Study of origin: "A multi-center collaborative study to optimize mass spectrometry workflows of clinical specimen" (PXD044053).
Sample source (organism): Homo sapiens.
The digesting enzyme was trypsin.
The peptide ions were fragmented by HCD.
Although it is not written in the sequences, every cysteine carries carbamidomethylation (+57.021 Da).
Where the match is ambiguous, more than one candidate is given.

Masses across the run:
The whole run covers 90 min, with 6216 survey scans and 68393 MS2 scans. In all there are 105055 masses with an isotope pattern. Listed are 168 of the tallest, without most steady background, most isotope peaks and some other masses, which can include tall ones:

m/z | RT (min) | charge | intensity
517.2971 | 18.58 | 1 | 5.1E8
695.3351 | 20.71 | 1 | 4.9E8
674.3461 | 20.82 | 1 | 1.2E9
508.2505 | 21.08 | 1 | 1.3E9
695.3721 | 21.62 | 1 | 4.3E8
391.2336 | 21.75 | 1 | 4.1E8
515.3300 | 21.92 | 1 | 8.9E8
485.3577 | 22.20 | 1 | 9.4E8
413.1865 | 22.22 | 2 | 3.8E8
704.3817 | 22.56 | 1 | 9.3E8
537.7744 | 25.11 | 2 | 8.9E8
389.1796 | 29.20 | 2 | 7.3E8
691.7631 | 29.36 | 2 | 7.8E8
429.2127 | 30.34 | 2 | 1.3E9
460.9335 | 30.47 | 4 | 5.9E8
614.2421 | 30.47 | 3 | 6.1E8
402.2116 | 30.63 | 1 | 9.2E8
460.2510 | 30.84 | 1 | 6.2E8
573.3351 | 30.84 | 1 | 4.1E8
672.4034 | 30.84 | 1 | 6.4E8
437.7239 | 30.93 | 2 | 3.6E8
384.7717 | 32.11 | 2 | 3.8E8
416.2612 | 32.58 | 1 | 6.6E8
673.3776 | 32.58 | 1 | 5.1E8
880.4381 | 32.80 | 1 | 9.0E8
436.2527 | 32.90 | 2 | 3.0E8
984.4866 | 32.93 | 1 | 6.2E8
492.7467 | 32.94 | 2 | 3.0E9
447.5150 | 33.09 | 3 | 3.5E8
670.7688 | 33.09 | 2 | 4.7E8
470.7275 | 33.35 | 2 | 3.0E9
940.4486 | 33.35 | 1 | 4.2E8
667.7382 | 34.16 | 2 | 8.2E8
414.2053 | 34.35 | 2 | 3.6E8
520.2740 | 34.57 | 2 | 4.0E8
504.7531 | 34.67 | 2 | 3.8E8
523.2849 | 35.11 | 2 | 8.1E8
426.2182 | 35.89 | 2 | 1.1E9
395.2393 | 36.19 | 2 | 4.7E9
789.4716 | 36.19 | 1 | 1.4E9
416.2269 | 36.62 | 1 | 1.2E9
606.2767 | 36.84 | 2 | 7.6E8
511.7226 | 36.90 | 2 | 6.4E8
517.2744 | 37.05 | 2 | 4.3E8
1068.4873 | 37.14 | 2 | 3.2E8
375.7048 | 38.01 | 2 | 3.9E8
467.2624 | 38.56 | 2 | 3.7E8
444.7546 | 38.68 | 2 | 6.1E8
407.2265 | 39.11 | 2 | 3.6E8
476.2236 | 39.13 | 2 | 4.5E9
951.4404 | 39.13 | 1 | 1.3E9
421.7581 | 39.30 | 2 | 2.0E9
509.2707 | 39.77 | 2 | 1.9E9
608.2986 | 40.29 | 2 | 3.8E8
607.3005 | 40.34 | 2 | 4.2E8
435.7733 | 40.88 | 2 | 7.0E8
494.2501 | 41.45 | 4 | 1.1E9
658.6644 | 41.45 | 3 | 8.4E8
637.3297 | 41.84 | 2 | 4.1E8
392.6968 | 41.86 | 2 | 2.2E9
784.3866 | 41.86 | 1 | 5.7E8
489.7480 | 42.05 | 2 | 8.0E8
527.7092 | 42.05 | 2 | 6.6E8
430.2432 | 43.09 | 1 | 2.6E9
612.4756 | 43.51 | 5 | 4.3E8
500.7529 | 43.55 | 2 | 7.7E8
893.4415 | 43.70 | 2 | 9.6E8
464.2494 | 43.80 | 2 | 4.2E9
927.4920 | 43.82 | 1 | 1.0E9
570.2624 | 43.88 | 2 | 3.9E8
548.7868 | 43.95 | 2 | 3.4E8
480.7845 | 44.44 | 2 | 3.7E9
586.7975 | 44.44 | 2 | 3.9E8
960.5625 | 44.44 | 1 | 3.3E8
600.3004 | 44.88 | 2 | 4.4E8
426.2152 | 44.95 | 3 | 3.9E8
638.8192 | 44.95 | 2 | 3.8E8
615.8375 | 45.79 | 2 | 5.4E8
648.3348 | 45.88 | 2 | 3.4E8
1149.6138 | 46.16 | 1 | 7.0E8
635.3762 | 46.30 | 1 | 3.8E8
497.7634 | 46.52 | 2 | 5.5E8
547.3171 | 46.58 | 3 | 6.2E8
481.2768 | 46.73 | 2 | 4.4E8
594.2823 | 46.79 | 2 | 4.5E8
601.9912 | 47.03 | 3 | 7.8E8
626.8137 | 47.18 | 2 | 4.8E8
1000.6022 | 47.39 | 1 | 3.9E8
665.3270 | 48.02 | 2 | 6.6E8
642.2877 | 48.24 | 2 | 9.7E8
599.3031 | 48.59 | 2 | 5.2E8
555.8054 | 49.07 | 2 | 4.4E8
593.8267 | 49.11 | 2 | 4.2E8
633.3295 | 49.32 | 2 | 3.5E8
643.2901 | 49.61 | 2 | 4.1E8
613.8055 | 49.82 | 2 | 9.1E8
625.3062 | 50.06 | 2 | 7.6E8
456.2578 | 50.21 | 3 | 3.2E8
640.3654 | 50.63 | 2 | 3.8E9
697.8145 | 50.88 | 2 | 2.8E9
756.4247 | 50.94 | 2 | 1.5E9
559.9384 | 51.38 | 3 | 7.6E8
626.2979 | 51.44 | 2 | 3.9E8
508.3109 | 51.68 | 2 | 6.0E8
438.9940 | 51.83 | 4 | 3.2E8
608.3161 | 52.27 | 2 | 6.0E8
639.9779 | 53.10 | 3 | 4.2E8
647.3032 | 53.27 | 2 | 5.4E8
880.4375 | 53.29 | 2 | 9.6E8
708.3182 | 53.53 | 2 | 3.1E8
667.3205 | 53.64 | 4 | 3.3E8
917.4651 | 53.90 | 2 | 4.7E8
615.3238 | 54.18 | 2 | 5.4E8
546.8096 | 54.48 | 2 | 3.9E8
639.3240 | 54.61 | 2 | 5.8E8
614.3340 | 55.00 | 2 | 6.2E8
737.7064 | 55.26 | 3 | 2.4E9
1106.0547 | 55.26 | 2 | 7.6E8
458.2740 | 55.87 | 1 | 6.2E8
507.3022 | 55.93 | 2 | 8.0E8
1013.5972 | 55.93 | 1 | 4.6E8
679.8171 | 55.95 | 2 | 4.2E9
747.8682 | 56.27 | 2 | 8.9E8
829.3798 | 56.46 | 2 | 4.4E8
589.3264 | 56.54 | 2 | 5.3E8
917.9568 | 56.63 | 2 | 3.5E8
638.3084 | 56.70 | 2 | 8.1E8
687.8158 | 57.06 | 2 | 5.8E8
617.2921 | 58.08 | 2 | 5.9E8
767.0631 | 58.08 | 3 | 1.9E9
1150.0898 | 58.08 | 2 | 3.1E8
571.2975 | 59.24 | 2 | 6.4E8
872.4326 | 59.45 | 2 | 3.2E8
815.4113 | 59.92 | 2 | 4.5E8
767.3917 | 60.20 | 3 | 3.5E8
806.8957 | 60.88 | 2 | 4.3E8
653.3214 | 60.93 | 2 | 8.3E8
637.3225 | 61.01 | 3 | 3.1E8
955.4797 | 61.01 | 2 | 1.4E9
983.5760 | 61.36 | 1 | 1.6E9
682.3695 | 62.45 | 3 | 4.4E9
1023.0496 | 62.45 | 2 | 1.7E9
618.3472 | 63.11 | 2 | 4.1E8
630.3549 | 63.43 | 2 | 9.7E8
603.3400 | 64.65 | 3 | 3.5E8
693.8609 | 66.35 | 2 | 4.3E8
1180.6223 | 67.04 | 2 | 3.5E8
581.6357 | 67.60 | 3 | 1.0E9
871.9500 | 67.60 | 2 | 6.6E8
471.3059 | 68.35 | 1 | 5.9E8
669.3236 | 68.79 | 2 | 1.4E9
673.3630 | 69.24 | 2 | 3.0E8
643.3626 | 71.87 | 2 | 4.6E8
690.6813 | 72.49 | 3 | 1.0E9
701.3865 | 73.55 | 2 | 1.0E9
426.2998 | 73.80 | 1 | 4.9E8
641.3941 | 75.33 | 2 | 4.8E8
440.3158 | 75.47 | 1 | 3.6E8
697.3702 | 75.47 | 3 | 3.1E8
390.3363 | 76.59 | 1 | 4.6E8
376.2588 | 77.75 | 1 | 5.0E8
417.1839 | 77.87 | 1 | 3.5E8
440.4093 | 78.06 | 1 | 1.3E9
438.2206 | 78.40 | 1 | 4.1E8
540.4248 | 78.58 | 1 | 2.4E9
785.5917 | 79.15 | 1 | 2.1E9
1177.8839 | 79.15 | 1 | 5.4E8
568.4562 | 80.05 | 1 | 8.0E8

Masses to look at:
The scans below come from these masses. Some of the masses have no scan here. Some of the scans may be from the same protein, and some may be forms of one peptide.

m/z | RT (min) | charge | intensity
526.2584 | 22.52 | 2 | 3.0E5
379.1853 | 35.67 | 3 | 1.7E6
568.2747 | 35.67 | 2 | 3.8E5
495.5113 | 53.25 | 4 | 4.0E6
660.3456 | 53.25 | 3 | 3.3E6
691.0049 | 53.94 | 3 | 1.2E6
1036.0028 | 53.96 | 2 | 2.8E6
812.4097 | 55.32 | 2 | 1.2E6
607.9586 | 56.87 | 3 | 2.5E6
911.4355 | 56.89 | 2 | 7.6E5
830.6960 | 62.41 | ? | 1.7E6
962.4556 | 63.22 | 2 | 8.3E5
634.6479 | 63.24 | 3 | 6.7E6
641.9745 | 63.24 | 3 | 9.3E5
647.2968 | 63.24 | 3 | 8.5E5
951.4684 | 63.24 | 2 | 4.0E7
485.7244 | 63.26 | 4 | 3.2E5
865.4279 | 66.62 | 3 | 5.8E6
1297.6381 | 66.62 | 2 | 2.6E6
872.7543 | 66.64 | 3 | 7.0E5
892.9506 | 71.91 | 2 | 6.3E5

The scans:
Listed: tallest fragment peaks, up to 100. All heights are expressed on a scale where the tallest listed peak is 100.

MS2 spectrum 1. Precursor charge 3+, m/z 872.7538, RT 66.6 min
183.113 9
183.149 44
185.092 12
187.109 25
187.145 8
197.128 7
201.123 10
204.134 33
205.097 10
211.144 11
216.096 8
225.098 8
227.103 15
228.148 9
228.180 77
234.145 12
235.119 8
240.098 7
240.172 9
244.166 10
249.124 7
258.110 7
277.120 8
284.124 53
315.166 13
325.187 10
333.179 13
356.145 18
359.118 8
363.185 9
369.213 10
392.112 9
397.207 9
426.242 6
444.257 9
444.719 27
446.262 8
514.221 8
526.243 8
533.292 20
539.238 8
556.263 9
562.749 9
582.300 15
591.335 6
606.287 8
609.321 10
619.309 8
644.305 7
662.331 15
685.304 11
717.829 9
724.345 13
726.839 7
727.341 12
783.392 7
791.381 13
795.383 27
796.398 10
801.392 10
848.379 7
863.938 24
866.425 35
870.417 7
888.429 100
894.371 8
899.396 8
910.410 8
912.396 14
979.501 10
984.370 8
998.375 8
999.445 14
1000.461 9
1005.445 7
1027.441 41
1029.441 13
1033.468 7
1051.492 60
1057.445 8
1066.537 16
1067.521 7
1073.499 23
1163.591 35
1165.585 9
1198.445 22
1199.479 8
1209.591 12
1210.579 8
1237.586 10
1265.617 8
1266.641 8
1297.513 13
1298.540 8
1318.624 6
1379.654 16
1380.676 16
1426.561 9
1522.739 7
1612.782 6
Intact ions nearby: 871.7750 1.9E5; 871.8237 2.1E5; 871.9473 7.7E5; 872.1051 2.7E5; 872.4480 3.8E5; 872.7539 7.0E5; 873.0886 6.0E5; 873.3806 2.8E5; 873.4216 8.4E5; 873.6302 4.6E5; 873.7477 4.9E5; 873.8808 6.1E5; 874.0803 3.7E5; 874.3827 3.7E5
Rank 1: GFGPIFEEQPINTIYPEESLEGK with a sodium ion in place of a proton (+21.982 Da); the site is not settled
Estimated confidence: fairly confident, 90%
Other possibilities: nothing close
Annotated peaks: 204.134 y2, 333.179 y3, 446.262 y4, 533.292 y5, 662.331 y6, 791.381 y7, 888.429 y8, 444.719 y8^2+, 1051.492 y9, 526.243 y9^2+, 1265.617 y11, 1379.654 y12, 205.097 b2, 899.396 b8, 1027.441 b9, 1237.586 b11, 187.109 y2-NH3, 315.166 y3-H2O, 870.417 y8-H2O, 1033.468 y9-H2O, 1209.591 a11, 325.187 internal PIN, 356.145 internal PEE, 556.263 internal PEESL, 685.304 internal PEESLE

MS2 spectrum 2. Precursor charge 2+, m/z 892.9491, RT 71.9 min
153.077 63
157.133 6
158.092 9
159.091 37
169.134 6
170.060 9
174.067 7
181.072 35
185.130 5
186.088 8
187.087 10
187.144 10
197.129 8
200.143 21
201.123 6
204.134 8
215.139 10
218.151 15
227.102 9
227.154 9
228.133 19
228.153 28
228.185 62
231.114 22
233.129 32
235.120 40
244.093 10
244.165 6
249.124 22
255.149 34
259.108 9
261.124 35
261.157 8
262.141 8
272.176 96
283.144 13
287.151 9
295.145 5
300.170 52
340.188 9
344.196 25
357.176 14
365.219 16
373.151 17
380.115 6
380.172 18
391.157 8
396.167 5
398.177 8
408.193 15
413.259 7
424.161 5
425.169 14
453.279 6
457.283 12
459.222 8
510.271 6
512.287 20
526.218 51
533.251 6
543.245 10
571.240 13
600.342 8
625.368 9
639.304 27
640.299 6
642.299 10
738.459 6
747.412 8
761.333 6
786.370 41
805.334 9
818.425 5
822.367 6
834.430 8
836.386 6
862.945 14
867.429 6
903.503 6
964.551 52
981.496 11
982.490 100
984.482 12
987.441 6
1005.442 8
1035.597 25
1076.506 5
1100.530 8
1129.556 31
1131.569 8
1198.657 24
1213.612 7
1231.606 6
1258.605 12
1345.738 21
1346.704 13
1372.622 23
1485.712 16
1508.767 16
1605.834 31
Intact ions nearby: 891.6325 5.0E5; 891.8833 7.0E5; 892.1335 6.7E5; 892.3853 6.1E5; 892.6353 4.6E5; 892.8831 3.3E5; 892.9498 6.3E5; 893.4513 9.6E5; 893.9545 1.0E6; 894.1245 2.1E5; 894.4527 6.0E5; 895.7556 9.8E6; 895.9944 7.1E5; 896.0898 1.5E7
Rank 1: WLLNEFPVFITM[+31.9898]DK
Estimated confidence: fairly confident, 90%
Other possibilities: nothing close
Annotated peaks: 262.141 y2, 425.169 y3, 526.218 y4, 639.304 y5, 786.370 y6, 982.490 y8, 1129.556 y9, 1258.605 y10, 1372.622 y11, 1485.712 y12, 300.170 b2, 413.259 b3, 867.429 y7-H2O, 510.271 b4-NH3, 272.176 a2, 344.196 internal FPV, 357.176 internal LNE, 380.115 internal TM[+31.9898]D, 457.283 internal PVFI, 159.091 W immonium

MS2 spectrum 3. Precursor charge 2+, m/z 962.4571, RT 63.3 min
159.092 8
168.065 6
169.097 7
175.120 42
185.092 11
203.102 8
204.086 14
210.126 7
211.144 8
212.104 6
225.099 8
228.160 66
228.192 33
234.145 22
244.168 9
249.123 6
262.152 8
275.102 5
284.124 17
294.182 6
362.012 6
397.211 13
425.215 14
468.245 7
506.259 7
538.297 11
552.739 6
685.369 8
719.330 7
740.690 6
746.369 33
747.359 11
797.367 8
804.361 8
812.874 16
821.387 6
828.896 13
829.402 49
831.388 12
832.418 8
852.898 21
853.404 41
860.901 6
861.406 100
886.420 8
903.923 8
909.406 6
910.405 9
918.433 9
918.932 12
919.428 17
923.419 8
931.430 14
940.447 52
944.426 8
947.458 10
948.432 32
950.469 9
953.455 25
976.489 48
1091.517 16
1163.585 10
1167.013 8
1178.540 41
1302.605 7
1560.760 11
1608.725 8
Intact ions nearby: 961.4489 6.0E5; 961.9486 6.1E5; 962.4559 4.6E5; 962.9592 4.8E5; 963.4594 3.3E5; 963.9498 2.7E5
Rank 1: TTPPVLDSDGSFFLYSR and a sodium ion in place of a proton (+21.982 Da), position not fixed by the fragments
Estimated confidence: fairly confident, 90%
Other possibilities: nothing close
Annotated peaks: 175.120 y1, 262.152 y2, 425.215 y3, 538.297 y4, 685.369 y5, 976.489 y8, 1091.517 y9, 1178.540 y10, 812.874 y14^2+, 861.406 y15^2+, 203.102 b2, 397.211 b4, 746.369 b7, 948.432 b9, 804.361 y14-NH3^2+, 852.898 y15-NH3^2+, 185.092 b2-H2O, 953.455 precursor-H2O^2+, 294.182 internal PPV, 853.404 y15-NH3^2+ M+1

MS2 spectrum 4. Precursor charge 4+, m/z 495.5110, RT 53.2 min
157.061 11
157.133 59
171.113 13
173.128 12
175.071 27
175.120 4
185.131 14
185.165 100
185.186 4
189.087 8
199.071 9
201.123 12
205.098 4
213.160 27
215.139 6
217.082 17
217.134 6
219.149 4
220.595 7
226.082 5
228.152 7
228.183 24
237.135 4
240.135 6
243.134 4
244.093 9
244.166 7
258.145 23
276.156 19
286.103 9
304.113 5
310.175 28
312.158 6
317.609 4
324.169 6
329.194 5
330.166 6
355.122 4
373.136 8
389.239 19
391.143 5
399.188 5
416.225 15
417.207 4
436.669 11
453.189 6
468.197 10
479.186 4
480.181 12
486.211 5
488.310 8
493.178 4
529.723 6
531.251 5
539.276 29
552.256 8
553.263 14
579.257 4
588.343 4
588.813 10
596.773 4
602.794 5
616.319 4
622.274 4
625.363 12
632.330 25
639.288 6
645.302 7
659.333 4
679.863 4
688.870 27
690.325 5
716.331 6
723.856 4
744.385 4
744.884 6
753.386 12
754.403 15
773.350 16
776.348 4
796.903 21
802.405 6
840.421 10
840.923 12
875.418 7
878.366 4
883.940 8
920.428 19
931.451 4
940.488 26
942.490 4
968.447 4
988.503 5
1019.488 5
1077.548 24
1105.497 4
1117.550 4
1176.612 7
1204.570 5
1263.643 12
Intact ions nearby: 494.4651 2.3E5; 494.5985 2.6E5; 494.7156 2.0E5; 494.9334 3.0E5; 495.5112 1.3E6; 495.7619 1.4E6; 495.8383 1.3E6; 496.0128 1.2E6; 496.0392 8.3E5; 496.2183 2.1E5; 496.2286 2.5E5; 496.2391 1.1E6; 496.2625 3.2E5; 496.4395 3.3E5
Rank 1: VLSSSEISVHWEHVLEK
Estimated confidence: confident, 99%
Other possibilities: nothing close
Annotated peaks: 276.156 y2, 389.239 y3, 488.310 y4, 625.363 y5, 754.403 y6, 940.488 y7, 1077.548 y8, 539.276 y8^2+, 1176.612 y9, 588.813 y9^2+, 1263.643 y10, 632.330 y10^2+, 688.870 y11^2+, 753.386 y12^2+, 796.903 y13^2+, 840.421 y14^2+, 883.940 y15^2+, 213.160 b2, 258.145 y2-H2O, 679.863 y11-H2O^2+, 744.385 y12-H2O^2+, 744.884 y12-NH3^2+, 875.418 y15-NH3^2+, 185.165 a2, 157.061 internal SS-H2O, 173.128 internal LS-CO, 175.071 internal SS, 189.087 internal SE-CO, 199.071 internal SE-H2O, 201.123 internal LS, 215.139 internal EI-CO, 217.082 internal SE, 237.135 internal VH, 243.134 internal EI, 286.103 internal SSE-H2O, 304.113 internal SSE, 312.158 internal SEI-H2O, 330.166 internal SEI, 391.143 internal SSSE, 453.189 internal HWE, 552.256 internal VHWE, 840.923 y14^2+ M+1

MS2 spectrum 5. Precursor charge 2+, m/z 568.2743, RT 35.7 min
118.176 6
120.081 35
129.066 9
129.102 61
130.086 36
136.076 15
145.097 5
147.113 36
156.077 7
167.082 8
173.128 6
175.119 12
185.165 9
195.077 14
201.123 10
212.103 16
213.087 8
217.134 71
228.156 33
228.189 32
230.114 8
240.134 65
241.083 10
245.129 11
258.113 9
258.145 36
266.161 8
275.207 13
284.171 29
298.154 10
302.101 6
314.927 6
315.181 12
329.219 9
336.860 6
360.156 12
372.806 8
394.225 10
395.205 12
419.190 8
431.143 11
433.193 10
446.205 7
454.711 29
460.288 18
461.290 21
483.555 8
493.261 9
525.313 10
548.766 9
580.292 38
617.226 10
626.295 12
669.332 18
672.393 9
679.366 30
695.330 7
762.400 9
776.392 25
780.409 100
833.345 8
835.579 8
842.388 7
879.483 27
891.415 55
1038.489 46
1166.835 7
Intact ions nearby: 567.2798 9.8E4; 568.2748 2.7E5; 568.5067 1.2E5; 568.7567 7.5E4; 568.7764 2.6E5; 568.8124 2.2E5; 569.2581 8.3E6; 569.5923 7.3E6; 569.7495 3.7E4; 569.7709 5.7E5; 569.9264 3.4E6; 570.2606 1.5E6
Rank 1: PFDGEEWKK
Estimated confidence: confident, 99%
Other possibilities: nothing close
Annotated peaks: 147.113 y1, 275.207 y2, 461.290 y3, 776.392 y6, 891.415 y7, 1038.489 y8, 245.129 b2, 360.156 b3, 129.102 y1-H2O, 130.086 y1-NH3, 217.134 a2, 302.101 internal DGE, 431.143 internal DGEE, 120.081 F immonium

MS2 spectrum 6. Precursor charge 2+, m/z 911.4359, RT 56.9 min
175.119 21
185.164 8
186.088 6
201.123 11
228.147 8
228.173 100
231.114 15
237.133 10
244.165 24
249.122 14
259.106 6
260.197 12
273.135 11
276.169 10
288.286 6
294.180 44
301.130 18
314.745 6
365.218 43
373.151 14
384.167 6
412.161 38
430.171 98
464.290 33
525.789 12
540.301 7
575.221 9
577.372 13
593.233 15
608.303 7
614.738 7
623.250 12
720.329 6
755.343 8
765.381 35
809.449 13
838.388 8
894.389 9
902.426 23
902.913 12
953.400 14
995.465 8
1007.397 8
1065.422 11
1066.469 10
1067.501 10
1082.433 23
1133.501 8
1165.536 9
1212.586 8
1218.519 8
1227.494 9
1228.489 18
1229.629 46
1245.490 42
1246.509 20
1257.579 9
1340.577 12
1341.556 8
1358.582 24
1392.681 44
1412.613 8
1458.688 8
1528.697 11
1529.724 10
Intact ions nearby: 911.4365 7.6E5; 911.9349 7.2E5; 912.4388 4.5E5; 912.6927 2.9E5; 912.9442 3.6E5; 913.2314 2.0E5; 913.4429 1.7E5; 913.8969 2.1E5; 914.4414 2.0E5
Rank 1: EYHYGNNFGYIVAFK
Estimated confidence: confident, 99%
Other possibilities: nothing close
Annotated peaks: 294.180 y2, 365.218 y3, 464.290 y4, 577.372 y5, 1229.629 y11, 1392.681 y12, 765.381 y13^2+, 430.171 b3, 593.233 b4, 1082.433 b9, 1245.490 b10, 623.250 b10^2+, 1358.582 b11, 1528.697 b13, 838.388 b14^2+, 276.169 y2-H2O, 1212.586 y11-NH3, 412.161 b3-H2O, 575.221 b4-H2O, 1007.397 b8-H2O, 1065.422 b9-NH3, 1227.494 b10-H2O, 614.738 b10-NH3^2+, 1340.577 b11-H2O, 1341.556 b11-NH3, 720.329 b12-H2O^2+, 902.426 precursor-H2O^2+, 902.913 precursor-NH3^2+, 273.135 internal YH-CO, 301.130 internal YH

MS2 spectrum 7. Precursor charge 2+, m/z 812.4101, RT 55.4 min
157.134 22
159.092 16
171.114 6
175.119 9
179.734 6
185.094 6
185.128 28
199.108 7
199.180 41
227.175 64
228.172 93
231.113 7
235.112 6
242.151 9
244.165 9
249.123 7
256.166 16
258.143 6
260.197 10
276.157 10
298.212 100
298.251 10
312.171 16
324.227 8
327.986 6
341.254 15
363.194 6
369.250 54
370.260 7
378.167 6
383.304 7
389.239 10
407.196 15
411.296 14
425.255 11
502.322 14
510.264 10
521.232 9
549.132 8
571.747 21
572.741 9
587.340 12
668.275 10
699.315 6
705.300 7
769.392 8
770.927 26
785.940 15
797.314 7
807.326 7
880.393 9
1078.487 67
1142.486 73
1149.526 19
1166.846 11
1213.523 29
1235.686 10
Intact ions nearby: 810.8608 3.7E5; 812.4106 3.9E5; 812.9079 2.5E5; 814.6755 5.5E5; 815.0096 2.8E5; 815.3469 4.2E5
Rank 1: ILALAPTFEM[+15.9949]NPM[+31.9898]K
Estimated confidence: fairly confident, 90%
Other possibilities: nothing close
Annotated peaks: 407.196 y3, 668.275 y5, 797.314 y6, 1142.486 y9, 571.747 y9^2+, 1213.523 y10, 227.175 b2, 298.212 b3, 411.296 b4, 1078.487 y9-CH4SO, 1149.526 y10-CH4SO, 199.180 a2, 383.304 a4, 256.166 internal ALA, 369.250 internal LALA, 378.167 internal TFE

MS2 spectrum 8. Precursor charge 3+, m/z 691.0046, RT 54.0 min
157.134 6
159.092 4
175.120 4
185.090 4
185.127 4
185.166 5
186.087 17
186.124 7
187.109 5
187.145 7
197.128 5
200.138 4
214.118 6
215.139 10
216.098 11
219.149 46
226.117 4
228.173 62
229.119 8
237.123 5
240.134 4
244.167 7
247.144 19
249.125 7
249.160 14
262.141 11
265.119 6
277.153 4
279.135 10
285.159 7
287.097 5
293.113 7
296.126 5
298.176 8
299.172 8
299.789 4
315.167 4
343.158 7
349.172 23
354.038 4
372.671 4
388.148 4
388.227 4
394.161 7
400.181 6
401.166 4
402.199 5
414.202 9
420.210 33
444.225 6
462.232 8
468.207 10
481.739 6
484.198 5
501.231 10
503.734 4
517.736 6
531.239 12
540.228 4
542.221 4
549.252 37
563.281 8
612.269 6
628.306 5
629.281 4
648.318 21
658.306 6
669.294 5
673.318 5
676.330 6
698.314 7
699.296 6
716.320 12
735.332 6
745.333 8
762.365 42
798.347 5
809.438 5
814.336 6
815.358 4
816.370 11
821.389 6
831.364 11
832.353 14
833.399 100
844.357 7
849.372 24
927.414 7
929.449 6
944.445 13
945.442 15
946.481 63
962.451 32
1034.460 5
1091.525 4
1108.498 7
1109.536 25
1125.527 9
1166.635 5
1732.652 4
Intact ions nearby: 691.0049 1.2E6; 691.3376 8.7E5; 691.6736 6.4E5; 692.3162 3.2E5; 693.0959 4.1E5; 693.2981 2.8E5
Rank 1: FVSQTN[+0.9840]GNLYIANVEASDK
Estimated confidence: fairly confident, 95%
Other possibilities: nothing close
Annotated peaks: 262.141 y2, 349.172 y3, 420.210 y4, 549.252 y5, 648.318 y6, 762.365 y7, 833.399 y8, 946.481 y9, 1109.536 y10, 247.144 b2, 462.232 b4, 563.281 b5, 735.332 b7, 849.372 b8, 962.451 b9, 1125.527 b10, 402.199 y4-H2O, 531.239 y5-H2O, 745.333 y7-NH3, 816.370 y8-NH3, 929.449 y9-NH3, 1091.525 y10-H2O, 444.225 b4-H2O, 831.364 b8-H2O, 832.353 b8-NH3, 944.445 b9-H2O, 945.442 b9-NH3, 1108.498 b10-NH3, 219.149 a2, 157.134 internal IA-CO, 185.127 internal IA, 186.087 internal AN, 186.124 internal NV-CO, 187.109 internal VS, 214.118 internal NV, 216.098 internal SQ, 229.119 internal VE, 249.160 internal LY-CO, 277.153 internal LY, 287.097 internal N[+0.9840]GN, 299.172 internal IAN, 315.167 internal VSQ, 388.148 internal TN[+0.9840]GN, 400.181 internal N[+0.9840]GNL

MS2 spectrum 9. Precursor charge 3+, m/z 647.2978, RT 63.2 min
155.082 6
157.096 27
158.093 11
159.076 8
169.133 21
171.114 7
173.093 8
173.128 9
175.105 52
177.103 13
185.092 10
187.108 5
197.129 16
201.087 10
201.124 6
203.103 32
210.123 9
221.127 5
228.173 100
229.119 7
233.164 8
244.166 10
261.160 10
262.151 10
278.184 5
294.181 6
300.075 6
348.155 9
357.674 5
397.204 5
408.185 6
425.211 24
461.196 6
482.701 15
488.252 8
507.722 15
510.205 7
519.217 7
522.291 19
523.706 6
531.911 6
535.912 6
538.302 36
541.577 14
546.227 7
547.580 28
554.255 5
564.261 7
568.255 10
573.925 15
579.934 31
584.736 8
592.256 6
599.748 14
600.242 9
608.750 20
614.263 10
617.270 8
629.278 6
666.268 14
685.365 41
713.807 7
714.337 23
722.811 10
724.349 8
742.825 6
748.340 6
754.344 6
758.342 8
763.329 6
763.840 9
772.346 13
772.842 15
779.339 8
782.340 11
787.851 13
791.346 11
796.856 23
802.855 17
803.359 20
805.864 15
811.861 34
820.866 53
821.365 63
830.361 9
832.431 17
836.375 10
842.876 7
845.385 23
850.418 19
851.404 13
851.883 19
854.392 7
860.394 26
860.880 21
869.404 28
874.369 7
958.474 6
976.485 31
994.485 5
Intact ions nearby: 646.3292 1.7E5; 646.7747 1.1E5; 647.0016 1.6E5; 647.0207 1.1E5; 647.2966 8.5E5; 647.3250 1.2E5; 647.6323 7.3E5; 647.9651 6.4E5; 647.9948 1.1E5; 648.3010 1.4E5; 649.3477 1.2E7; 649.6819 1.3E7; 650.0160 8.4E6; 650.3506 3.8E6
Against scan 3, the neutral mass is about 15.97 Da heavier. The peaks in common include that scan's b2, b4, y2, y3, y4, y5 and y8. Moved by the same mass, divided by the ion's charge: that scan's y14^2+ to 820.866, y15^2+ to 869.404.
Rank 1: TTPPVLDSDGSFFLYSR with a calcium ion in place of two protons (+37.947 Da); the site is not settled
Estimated confidence: fairly confident, 90%
Other possibilities: nothing close
Annotated peaks: 262.151 y2, 425.211 y3, 538.302 y4, 685.365 y5, 832.431 y6, 976.485 y8, 608.750 y10^2+, 666.268 y11^2+, 722.811 y12^2+, 772.346 y13^2+, 820.866 y14^2+, 547.580 y14^3+, 869.404 y15^2+, 579.934 y15^3+, 203.103 b2, 397.204 b4, 158.093 y1-NH3, 408.185 y3-NH3, 958.474 y8-H2O, 599.748 y10-H2O^2+, 600.242 y10-NH3^2+, 713.807 y12-H2O^2+, 763.329 y13-H2O^2+, 763.840 y13-NH3^2+, 811.861 y14-H2O^2+, 860.394 y15-H2O^2+, 860.880 y15-NH3^2+, 185.092 b2-H2O, 175.105 a2, 294.181 internal PPV, 522.291 internal PPVLD, 772.842 y13^2+ M+1, 821.365 y14^2+ M+1

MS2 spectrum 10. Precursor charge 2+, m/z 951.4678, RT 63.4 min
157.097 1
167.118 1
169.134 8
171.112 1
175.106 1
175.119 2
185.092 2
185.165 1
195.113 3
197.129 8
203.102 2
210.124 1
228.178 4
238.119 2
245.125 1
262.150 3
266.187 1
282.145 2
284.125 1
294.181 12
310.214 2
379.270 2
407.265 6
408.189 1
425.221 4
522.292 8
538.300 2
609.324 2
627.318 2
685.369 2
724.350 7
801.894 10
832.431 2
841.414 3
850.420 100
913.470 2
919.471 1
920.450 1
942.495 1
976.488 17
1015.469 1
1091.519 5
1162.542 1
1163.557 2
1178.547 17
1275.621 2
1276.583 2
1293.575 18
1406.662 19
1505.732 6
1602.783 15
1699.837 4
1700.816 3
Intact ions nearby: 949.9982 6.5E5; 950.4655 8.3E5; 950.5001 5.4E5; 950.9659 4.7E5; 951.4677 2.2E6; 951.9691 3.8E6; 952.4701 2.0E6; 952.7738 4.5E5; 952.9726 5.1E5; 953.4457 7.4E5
Against scan 3, the neutral mass is about 21.98 Da lighter. Recurring here: scan 3's y1, y2, y3, y4, y5, y8, y9 and y10. Shifted by that mass, divided by the ion's charge: that scan's y14^2+ to 801.894, y15^2+ to 850.420.
Rank 1: TTPPVLDSDGSFFLYSR
Estimated confidence: confident, 99%
Other possibilities: nothing close
Annotated peaks: 175.119 y1, 262.150 y2, 425.221 y3, 538.300 y4, 685.369 y5, 832.431 y6, 919.471 y7, 976.488 y8, 1091.519 y9, 1178.547 y10, 1293.575 y11, 1406.662 y12, 1505.732 y13, 1602.783 y14, 801.894 y14^2+, 1699.837 y15, 850.420 y15^2+, 203.102 b2, 245.125 y2-NH3, 408.189 y3-NH3, 841.414 y15-H2O^2+, 185.092 b2-H2O, 282.145 b3-H2O, 175.106 a2, 167.118 internal PP-CO, 169.134 internal PV-CO, 195.113 internal PP, 197.129 internal PV, 294.181 internal PPV, 310.214 internal PVL, 407.265 internal PPVL, 522.292 internal PPVLD, 609.324 internal PPVLDS

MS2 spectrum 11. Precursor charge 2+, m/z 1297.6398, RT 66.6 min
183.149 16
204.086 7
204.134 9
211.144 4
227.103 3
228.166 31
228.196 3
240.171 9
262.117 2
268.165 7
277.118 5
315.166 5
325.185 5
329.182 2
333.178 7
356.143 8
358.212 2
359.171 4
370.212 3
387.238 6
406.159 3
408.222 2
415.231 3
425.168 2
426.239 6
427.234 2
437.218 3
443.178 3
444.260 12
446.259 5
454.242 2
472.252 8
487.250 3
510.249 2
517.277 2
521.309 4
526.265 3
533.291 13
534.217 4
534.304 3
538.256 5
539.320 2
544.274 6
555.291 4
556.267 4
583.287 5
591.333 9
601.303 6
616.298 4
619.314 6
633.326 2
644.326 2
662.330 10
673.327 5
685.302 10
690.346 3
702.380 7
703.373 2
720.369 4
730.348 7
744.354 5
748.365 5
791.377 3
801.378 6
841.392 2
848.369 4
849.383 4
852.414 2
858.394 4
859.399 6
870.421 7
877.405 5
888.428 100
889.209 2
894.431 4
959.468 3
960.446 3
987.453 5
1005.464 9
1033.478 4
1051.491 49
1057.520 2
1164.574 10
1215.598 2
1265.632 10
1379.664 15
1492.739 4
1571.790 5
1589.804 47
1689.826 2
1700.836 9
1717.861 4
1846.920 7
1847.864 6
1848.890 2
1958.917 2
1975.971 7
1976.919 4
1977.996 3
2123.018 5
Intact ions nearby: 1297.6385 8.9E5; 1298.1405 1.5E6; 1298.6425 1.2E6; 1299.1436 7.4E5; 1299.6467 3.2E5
Compared with scan 1, the neutral mass is about 21.97 Da lighter. The peaks in common include scan 1's y4, y5, y6, y7, y8, y9, y11 and y12. Shifted by that mass: scan 1's b8 to 877.405, b9 to 1005.464, b11 to 1215.598.
Rank 1: GFGPIFEEQPINTIYPEESLEGK
Estimated confidence: confident, 99%
Other possibilities: nothing close
Annotated peaks: 204.134 y2, 333.178 y3, 446.259 y4, 533.291 y5, 662.330 y6, 791.377 y7, 888.428 y8, 1051.491 y9, 1164.574 y10, 1265.632 y11, 633.326 y11^2+, 1379.664 y12, 690.346 y12^2+, 1492.739 y13, 1589.804 y14, 1717.861 y15, 1846.920 y16, 1975.971 y17, 2123.018 y18, 262.117 b3, 359.171 b4, 472.252 b5, 619.314 b6, 748.365 b7, 877.405 b8, 1005.464 b9, 1215.598 b11, 315.166 y3-H2O, 644.326 y6-H2O, 870.421 y8-H2O, 1033.478 y9-H2O, 1571.790 y14-H2O, 1700.836 y15-NH3, 1958.917 y17-NH3, 454.242 b5-H2O, 601.303 b6-H2O, 730.348 b7-H2O, 859.399 b8-H2O, 987.453 b9-H2O, 1689.826 b15-NH3, 444.260 a5, 720.369 a7, 183.149 internal PI-CO, 211.144 internal PI, 227.103 internal PE, 268.165 internal GPI, 277.118 internal FE, 325.185 internal PIN, 329.182 internal INT, 356.143 internal PEE, 358.212 internal PIF, 406.159 internal FEE, 415.231 internal FGPI, 443.178 internal PEES, 534.217 internal FEEQ, 539.320 internal PINTI, 616.298 internal PIFEE, 685.302 internal PEESLE, 702.380 internal PINTIY, 744.354 internal PIFEEQ

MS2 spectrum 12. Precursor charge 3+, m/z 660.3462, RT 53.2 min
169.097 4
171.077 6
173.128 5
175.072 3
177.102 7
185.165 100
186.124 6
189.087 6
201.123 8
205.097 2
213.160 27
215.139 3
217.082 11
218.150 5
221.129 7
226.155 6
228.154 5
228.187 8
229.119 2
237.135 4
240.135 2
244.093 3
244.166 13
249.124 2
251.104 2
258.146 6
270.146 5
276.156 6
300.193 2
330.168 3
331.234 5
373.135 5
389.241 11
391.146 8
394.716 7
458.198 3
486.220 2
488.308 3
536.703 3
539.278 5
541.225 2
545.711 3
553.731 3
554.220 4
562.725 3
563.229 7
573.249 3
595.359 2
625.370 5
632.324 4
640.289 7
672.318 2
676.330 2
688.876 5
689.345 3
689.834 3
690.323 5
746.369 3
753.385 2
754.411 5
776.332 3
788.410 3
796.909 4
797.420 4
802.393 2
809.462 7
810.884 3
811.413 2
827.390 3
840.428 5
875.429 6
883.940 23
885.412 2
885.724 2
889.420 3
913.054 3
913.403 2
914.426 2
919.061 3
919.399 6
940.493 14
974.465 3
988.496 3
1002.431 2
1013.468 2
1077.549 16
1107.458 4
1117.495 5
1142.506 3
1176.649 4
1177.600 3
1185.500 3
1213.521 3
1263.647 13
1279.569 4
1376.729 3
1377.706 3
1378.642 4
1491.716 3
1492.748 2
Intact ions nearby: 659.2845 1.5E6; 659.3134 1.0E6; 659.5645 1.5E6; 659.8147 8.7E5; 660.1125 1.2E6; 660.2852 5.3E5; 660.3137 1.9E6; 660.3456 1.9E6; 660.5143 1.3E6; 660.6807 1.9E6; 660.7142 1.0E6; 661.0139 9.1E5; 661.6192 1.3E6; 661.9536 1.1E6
Same neutral mass as scan 4, in a different charge state and at about the same time. Shared peaks include scan 4's y8^2+, y10, y10^2+, y11^2+, y12^2+, y13^2+, y14^2+ and y15^2+.
Rank 1: VLSSSEISVHWEHVLEK
Estimated confidence: confident, 99%
Other possibilities: nothing close
Annotated peaks: 276.156 y2, 389.241 y3, 488.308 y4, 625.370 y5, 754.411 y6, 940.493 y7, 1077.549 y8, 539.278 y8^2+, 1263.647 y10, 632.324 y10^2+, 1376.729 y11, 688.876 y11^2+, 753.385 y12^2+, 796.909 y13^2+, 840.428 y14^2+, 883.940 y15^2+, 213.160 b2, 300.193 b3, 1491.716 b13, 746.369 b13^2+, 258.146 y2-H2O, 875.429 y15-NH3^2+, 185.165 a2, 173.128 internal LS-CO, 175.072 internal SS, 189.087 internal SE-CO, 201.123 internal LS, 217.082 internal SE, 237.135 internal VH, 330.168 internal SEI, 391.146 internal SSSE

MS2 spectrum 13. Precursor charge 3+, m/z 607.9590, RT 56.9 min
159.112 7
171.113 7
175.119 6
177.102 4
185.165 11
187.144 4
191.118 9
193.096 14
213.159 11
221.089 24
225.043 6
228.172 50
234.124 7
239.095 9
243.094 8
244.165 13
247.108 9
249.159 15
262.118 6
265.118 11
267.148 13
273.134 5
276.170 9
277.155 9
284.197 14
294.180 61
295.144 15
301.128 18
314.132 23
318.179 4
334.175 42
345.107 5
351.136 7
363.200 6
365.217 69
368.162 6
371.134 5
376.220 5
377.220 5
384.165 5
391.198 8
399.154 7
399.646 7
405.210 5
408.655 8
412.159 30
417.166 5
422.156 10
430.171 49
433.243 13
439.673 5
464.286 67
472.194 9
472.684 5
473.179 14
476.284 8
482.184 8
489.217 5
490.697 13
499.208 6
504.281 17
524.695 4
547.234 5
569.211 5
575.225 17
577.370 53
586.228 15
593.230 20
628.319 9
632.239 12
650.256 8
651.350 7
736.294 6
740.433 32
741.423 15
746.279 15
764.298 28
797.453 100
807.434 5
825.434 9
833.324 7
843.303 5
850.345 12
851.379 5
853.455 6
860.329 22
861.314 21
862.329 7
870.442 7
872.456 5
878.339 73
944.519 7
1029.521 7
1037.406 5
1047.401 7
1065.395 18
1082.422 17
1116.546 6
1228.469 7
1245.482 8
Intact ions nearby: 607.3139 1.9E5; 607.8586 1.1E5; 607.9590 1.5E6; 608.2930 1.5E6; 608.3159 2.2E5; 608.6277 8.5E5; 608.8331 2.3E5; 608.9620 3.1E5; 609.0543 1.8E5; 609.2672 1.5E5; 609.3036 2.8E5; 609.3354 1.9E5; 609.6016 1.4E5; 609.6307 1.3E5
Same neutral mass as scan 6, at another charge and at about the same time. Shared peaks include that scan's b3, b4, b9, b10, y2, y3, y4 and y5.
Rank 1: EYHYGNNFGYIVAFK
Estimated confidence: confident, 99%
Other possibilities: nothing close
Annotated peaks: 294.180 y2, 365.217 y3, 464.286 y4, 577.370 y5, 740.433 y6, 797.453 y7, 944.519 y8, 430.171 b3, 593.230 b4, 650.256 b5, 764.298 b6, 878.339 b7, 439.673 b7^2+, 1082.422 b9, 1245.482 b10, 276.170 y2-H2O, 277.155 y2-NH3, 412.159 b3-H2O, 575.225 b4-H2O, 632.239 b5-H2O, 746.279 b6-H2O, 860.329 b7-H2O, 861.314 b7-NH3, 1065.395 b9-NH3, 1228.469 b10-NH3, 265.118 a2, 850.345 a7, 171.113 internal VA, 185.165 internal IV-CO, 213.159 internal IV, 234.124 internal NF-CO, 262.118 internal NF, 273.134 internal YH-CO, 284.197 internal IVA, 301.128 internal YH, 318.179 internal VAF, 334.175 internal GYI, 368.162 internal FGY, 376.220 internal YIV, 433.243 internal GYIV, 472.194 internal HYGN

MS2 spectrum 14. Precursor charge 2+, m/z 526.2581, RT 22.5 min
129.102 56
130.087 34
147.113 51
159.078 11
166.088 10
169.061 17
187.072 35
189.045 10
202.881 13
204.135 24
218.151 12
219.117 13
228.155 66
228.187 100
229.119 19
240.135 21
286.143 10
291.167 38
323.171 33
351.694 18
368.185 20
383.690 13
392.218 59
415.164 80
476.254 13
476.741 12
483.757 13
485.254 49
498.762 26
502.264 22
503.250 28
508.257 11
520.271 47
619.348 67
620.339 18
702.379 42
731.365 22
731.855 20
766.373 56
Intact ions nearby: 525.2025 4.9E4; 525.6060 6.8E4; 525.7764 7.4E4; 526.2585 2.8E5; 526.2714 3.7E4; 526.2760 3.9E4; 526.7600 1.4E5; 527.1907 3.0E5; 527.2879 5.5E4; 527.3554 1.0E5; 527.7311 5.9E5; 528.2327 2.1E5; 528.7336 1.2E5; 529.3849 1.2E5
Rank 1: EGVM[+15.9949]VQTSGK
Estimated confidence: confident, 99%
Other possibilities: nothing close
Annotated peaks: 147.113 y1, 204.135 y2, 291.167 y3, 392.218 y4, 520.271 y5, 619.348 y6, 766.373 y7, 383.690 y7^2+, 187.072 b2, 286.143 b3, 129.102 y1-H2O, 130.087 y1-NH3, 502.264 y5-H2O, 503.250 y5-NH3, 702.379 y7-CH4SO, 351.694 y7-CH4SO^2+, 169.061 b2-H2O, 415.164 b4-H2O, 159.078 a2

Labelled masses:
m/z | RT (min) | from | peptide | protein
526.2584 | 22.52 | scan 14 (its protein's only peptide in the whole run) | EGVM[+15.9949]VQTSGK | HEG1 (rests on one peptide)
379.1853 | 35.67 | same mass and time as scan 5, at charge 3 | PFDGEEWKK | CNTN1
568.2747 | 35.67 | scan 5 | PFDGEEWKK | CNTN1
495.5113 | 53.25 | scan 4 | VLSSSEISVHWEHVLEK | CNTN1
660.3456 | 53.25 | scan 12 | VLSSSEISVHWEHVLEK | CNTN1
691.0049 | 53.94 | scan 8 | FVSQTN[+0.9840]GNLYIANVEASDK | CNTN1
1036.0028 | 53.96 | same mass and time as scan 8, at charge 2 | FVSQTN[+0.9840]GNLYIANVEASDK | CNTN1
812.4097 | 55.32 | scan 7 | ILALAPTFEM[+15.9949]NPM[+31.9898]K | CNTN1
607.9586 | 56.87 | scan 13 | EYHYGNNFGYIVAFK | CNTN1
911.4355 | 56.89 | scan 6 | EYHYGNNFGYIVAFK | CNTN1
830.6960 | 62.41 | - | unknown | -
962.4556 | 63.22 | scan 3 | TTPPVLDSDGSFFLYSR + a sodium ion in place of a proton (+21.982 Da) (site open) | IGHG4
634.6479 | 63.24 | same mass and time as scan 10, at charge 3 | TTPPVLDSDGSFFLYSR | IGHG4
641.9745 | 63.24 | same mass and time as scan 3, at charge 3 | TTPPVLDSDGSFFLYSR with a sodium ion in place of a proton (+21.982 Da); the site is not settled | IGHG4
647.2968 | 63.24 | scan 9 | TTPPVLDSDGSFFLYSR + a calcium ion in place of two protons (+37.947 Da) (site open) | IGHG4
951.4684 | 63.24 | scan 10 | TTPPVLDSDGSFFLYSR | IGHG4
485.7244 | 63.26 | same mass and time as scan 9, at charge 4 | TTPPVLDSDGSFFLYSR plus a calcium ion in place of two protons (+37.947 Da), site not determined | IGHG4
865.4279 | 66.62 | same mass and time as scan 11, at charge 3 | GFGPIFEEQPINTIYPEESLEGK | CNTN1
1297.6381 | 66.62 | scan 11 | GFGPIFEEQPINTIYPEESLEGK | CNTN1
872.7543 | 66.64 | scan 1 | GFGPIFEEQPINTIYPEESLEGK + a sodium ion in place of a proton (+21.982 Da) (site open) | CNTN1
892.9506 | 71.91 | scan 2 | WLLNEFPVFITM[+31.9898]DK | CNTN1

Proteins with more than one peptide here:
- Scans 1, 2, 4, 5, 6, 7, 8, 11, 12 and 13: 7 peptides of Contactin-1 (CNTN1, Q12860). These scans cover residues 38-60, 172-185, 188-206, 408-421, 733-756 and 819-835 of its 1018 residues.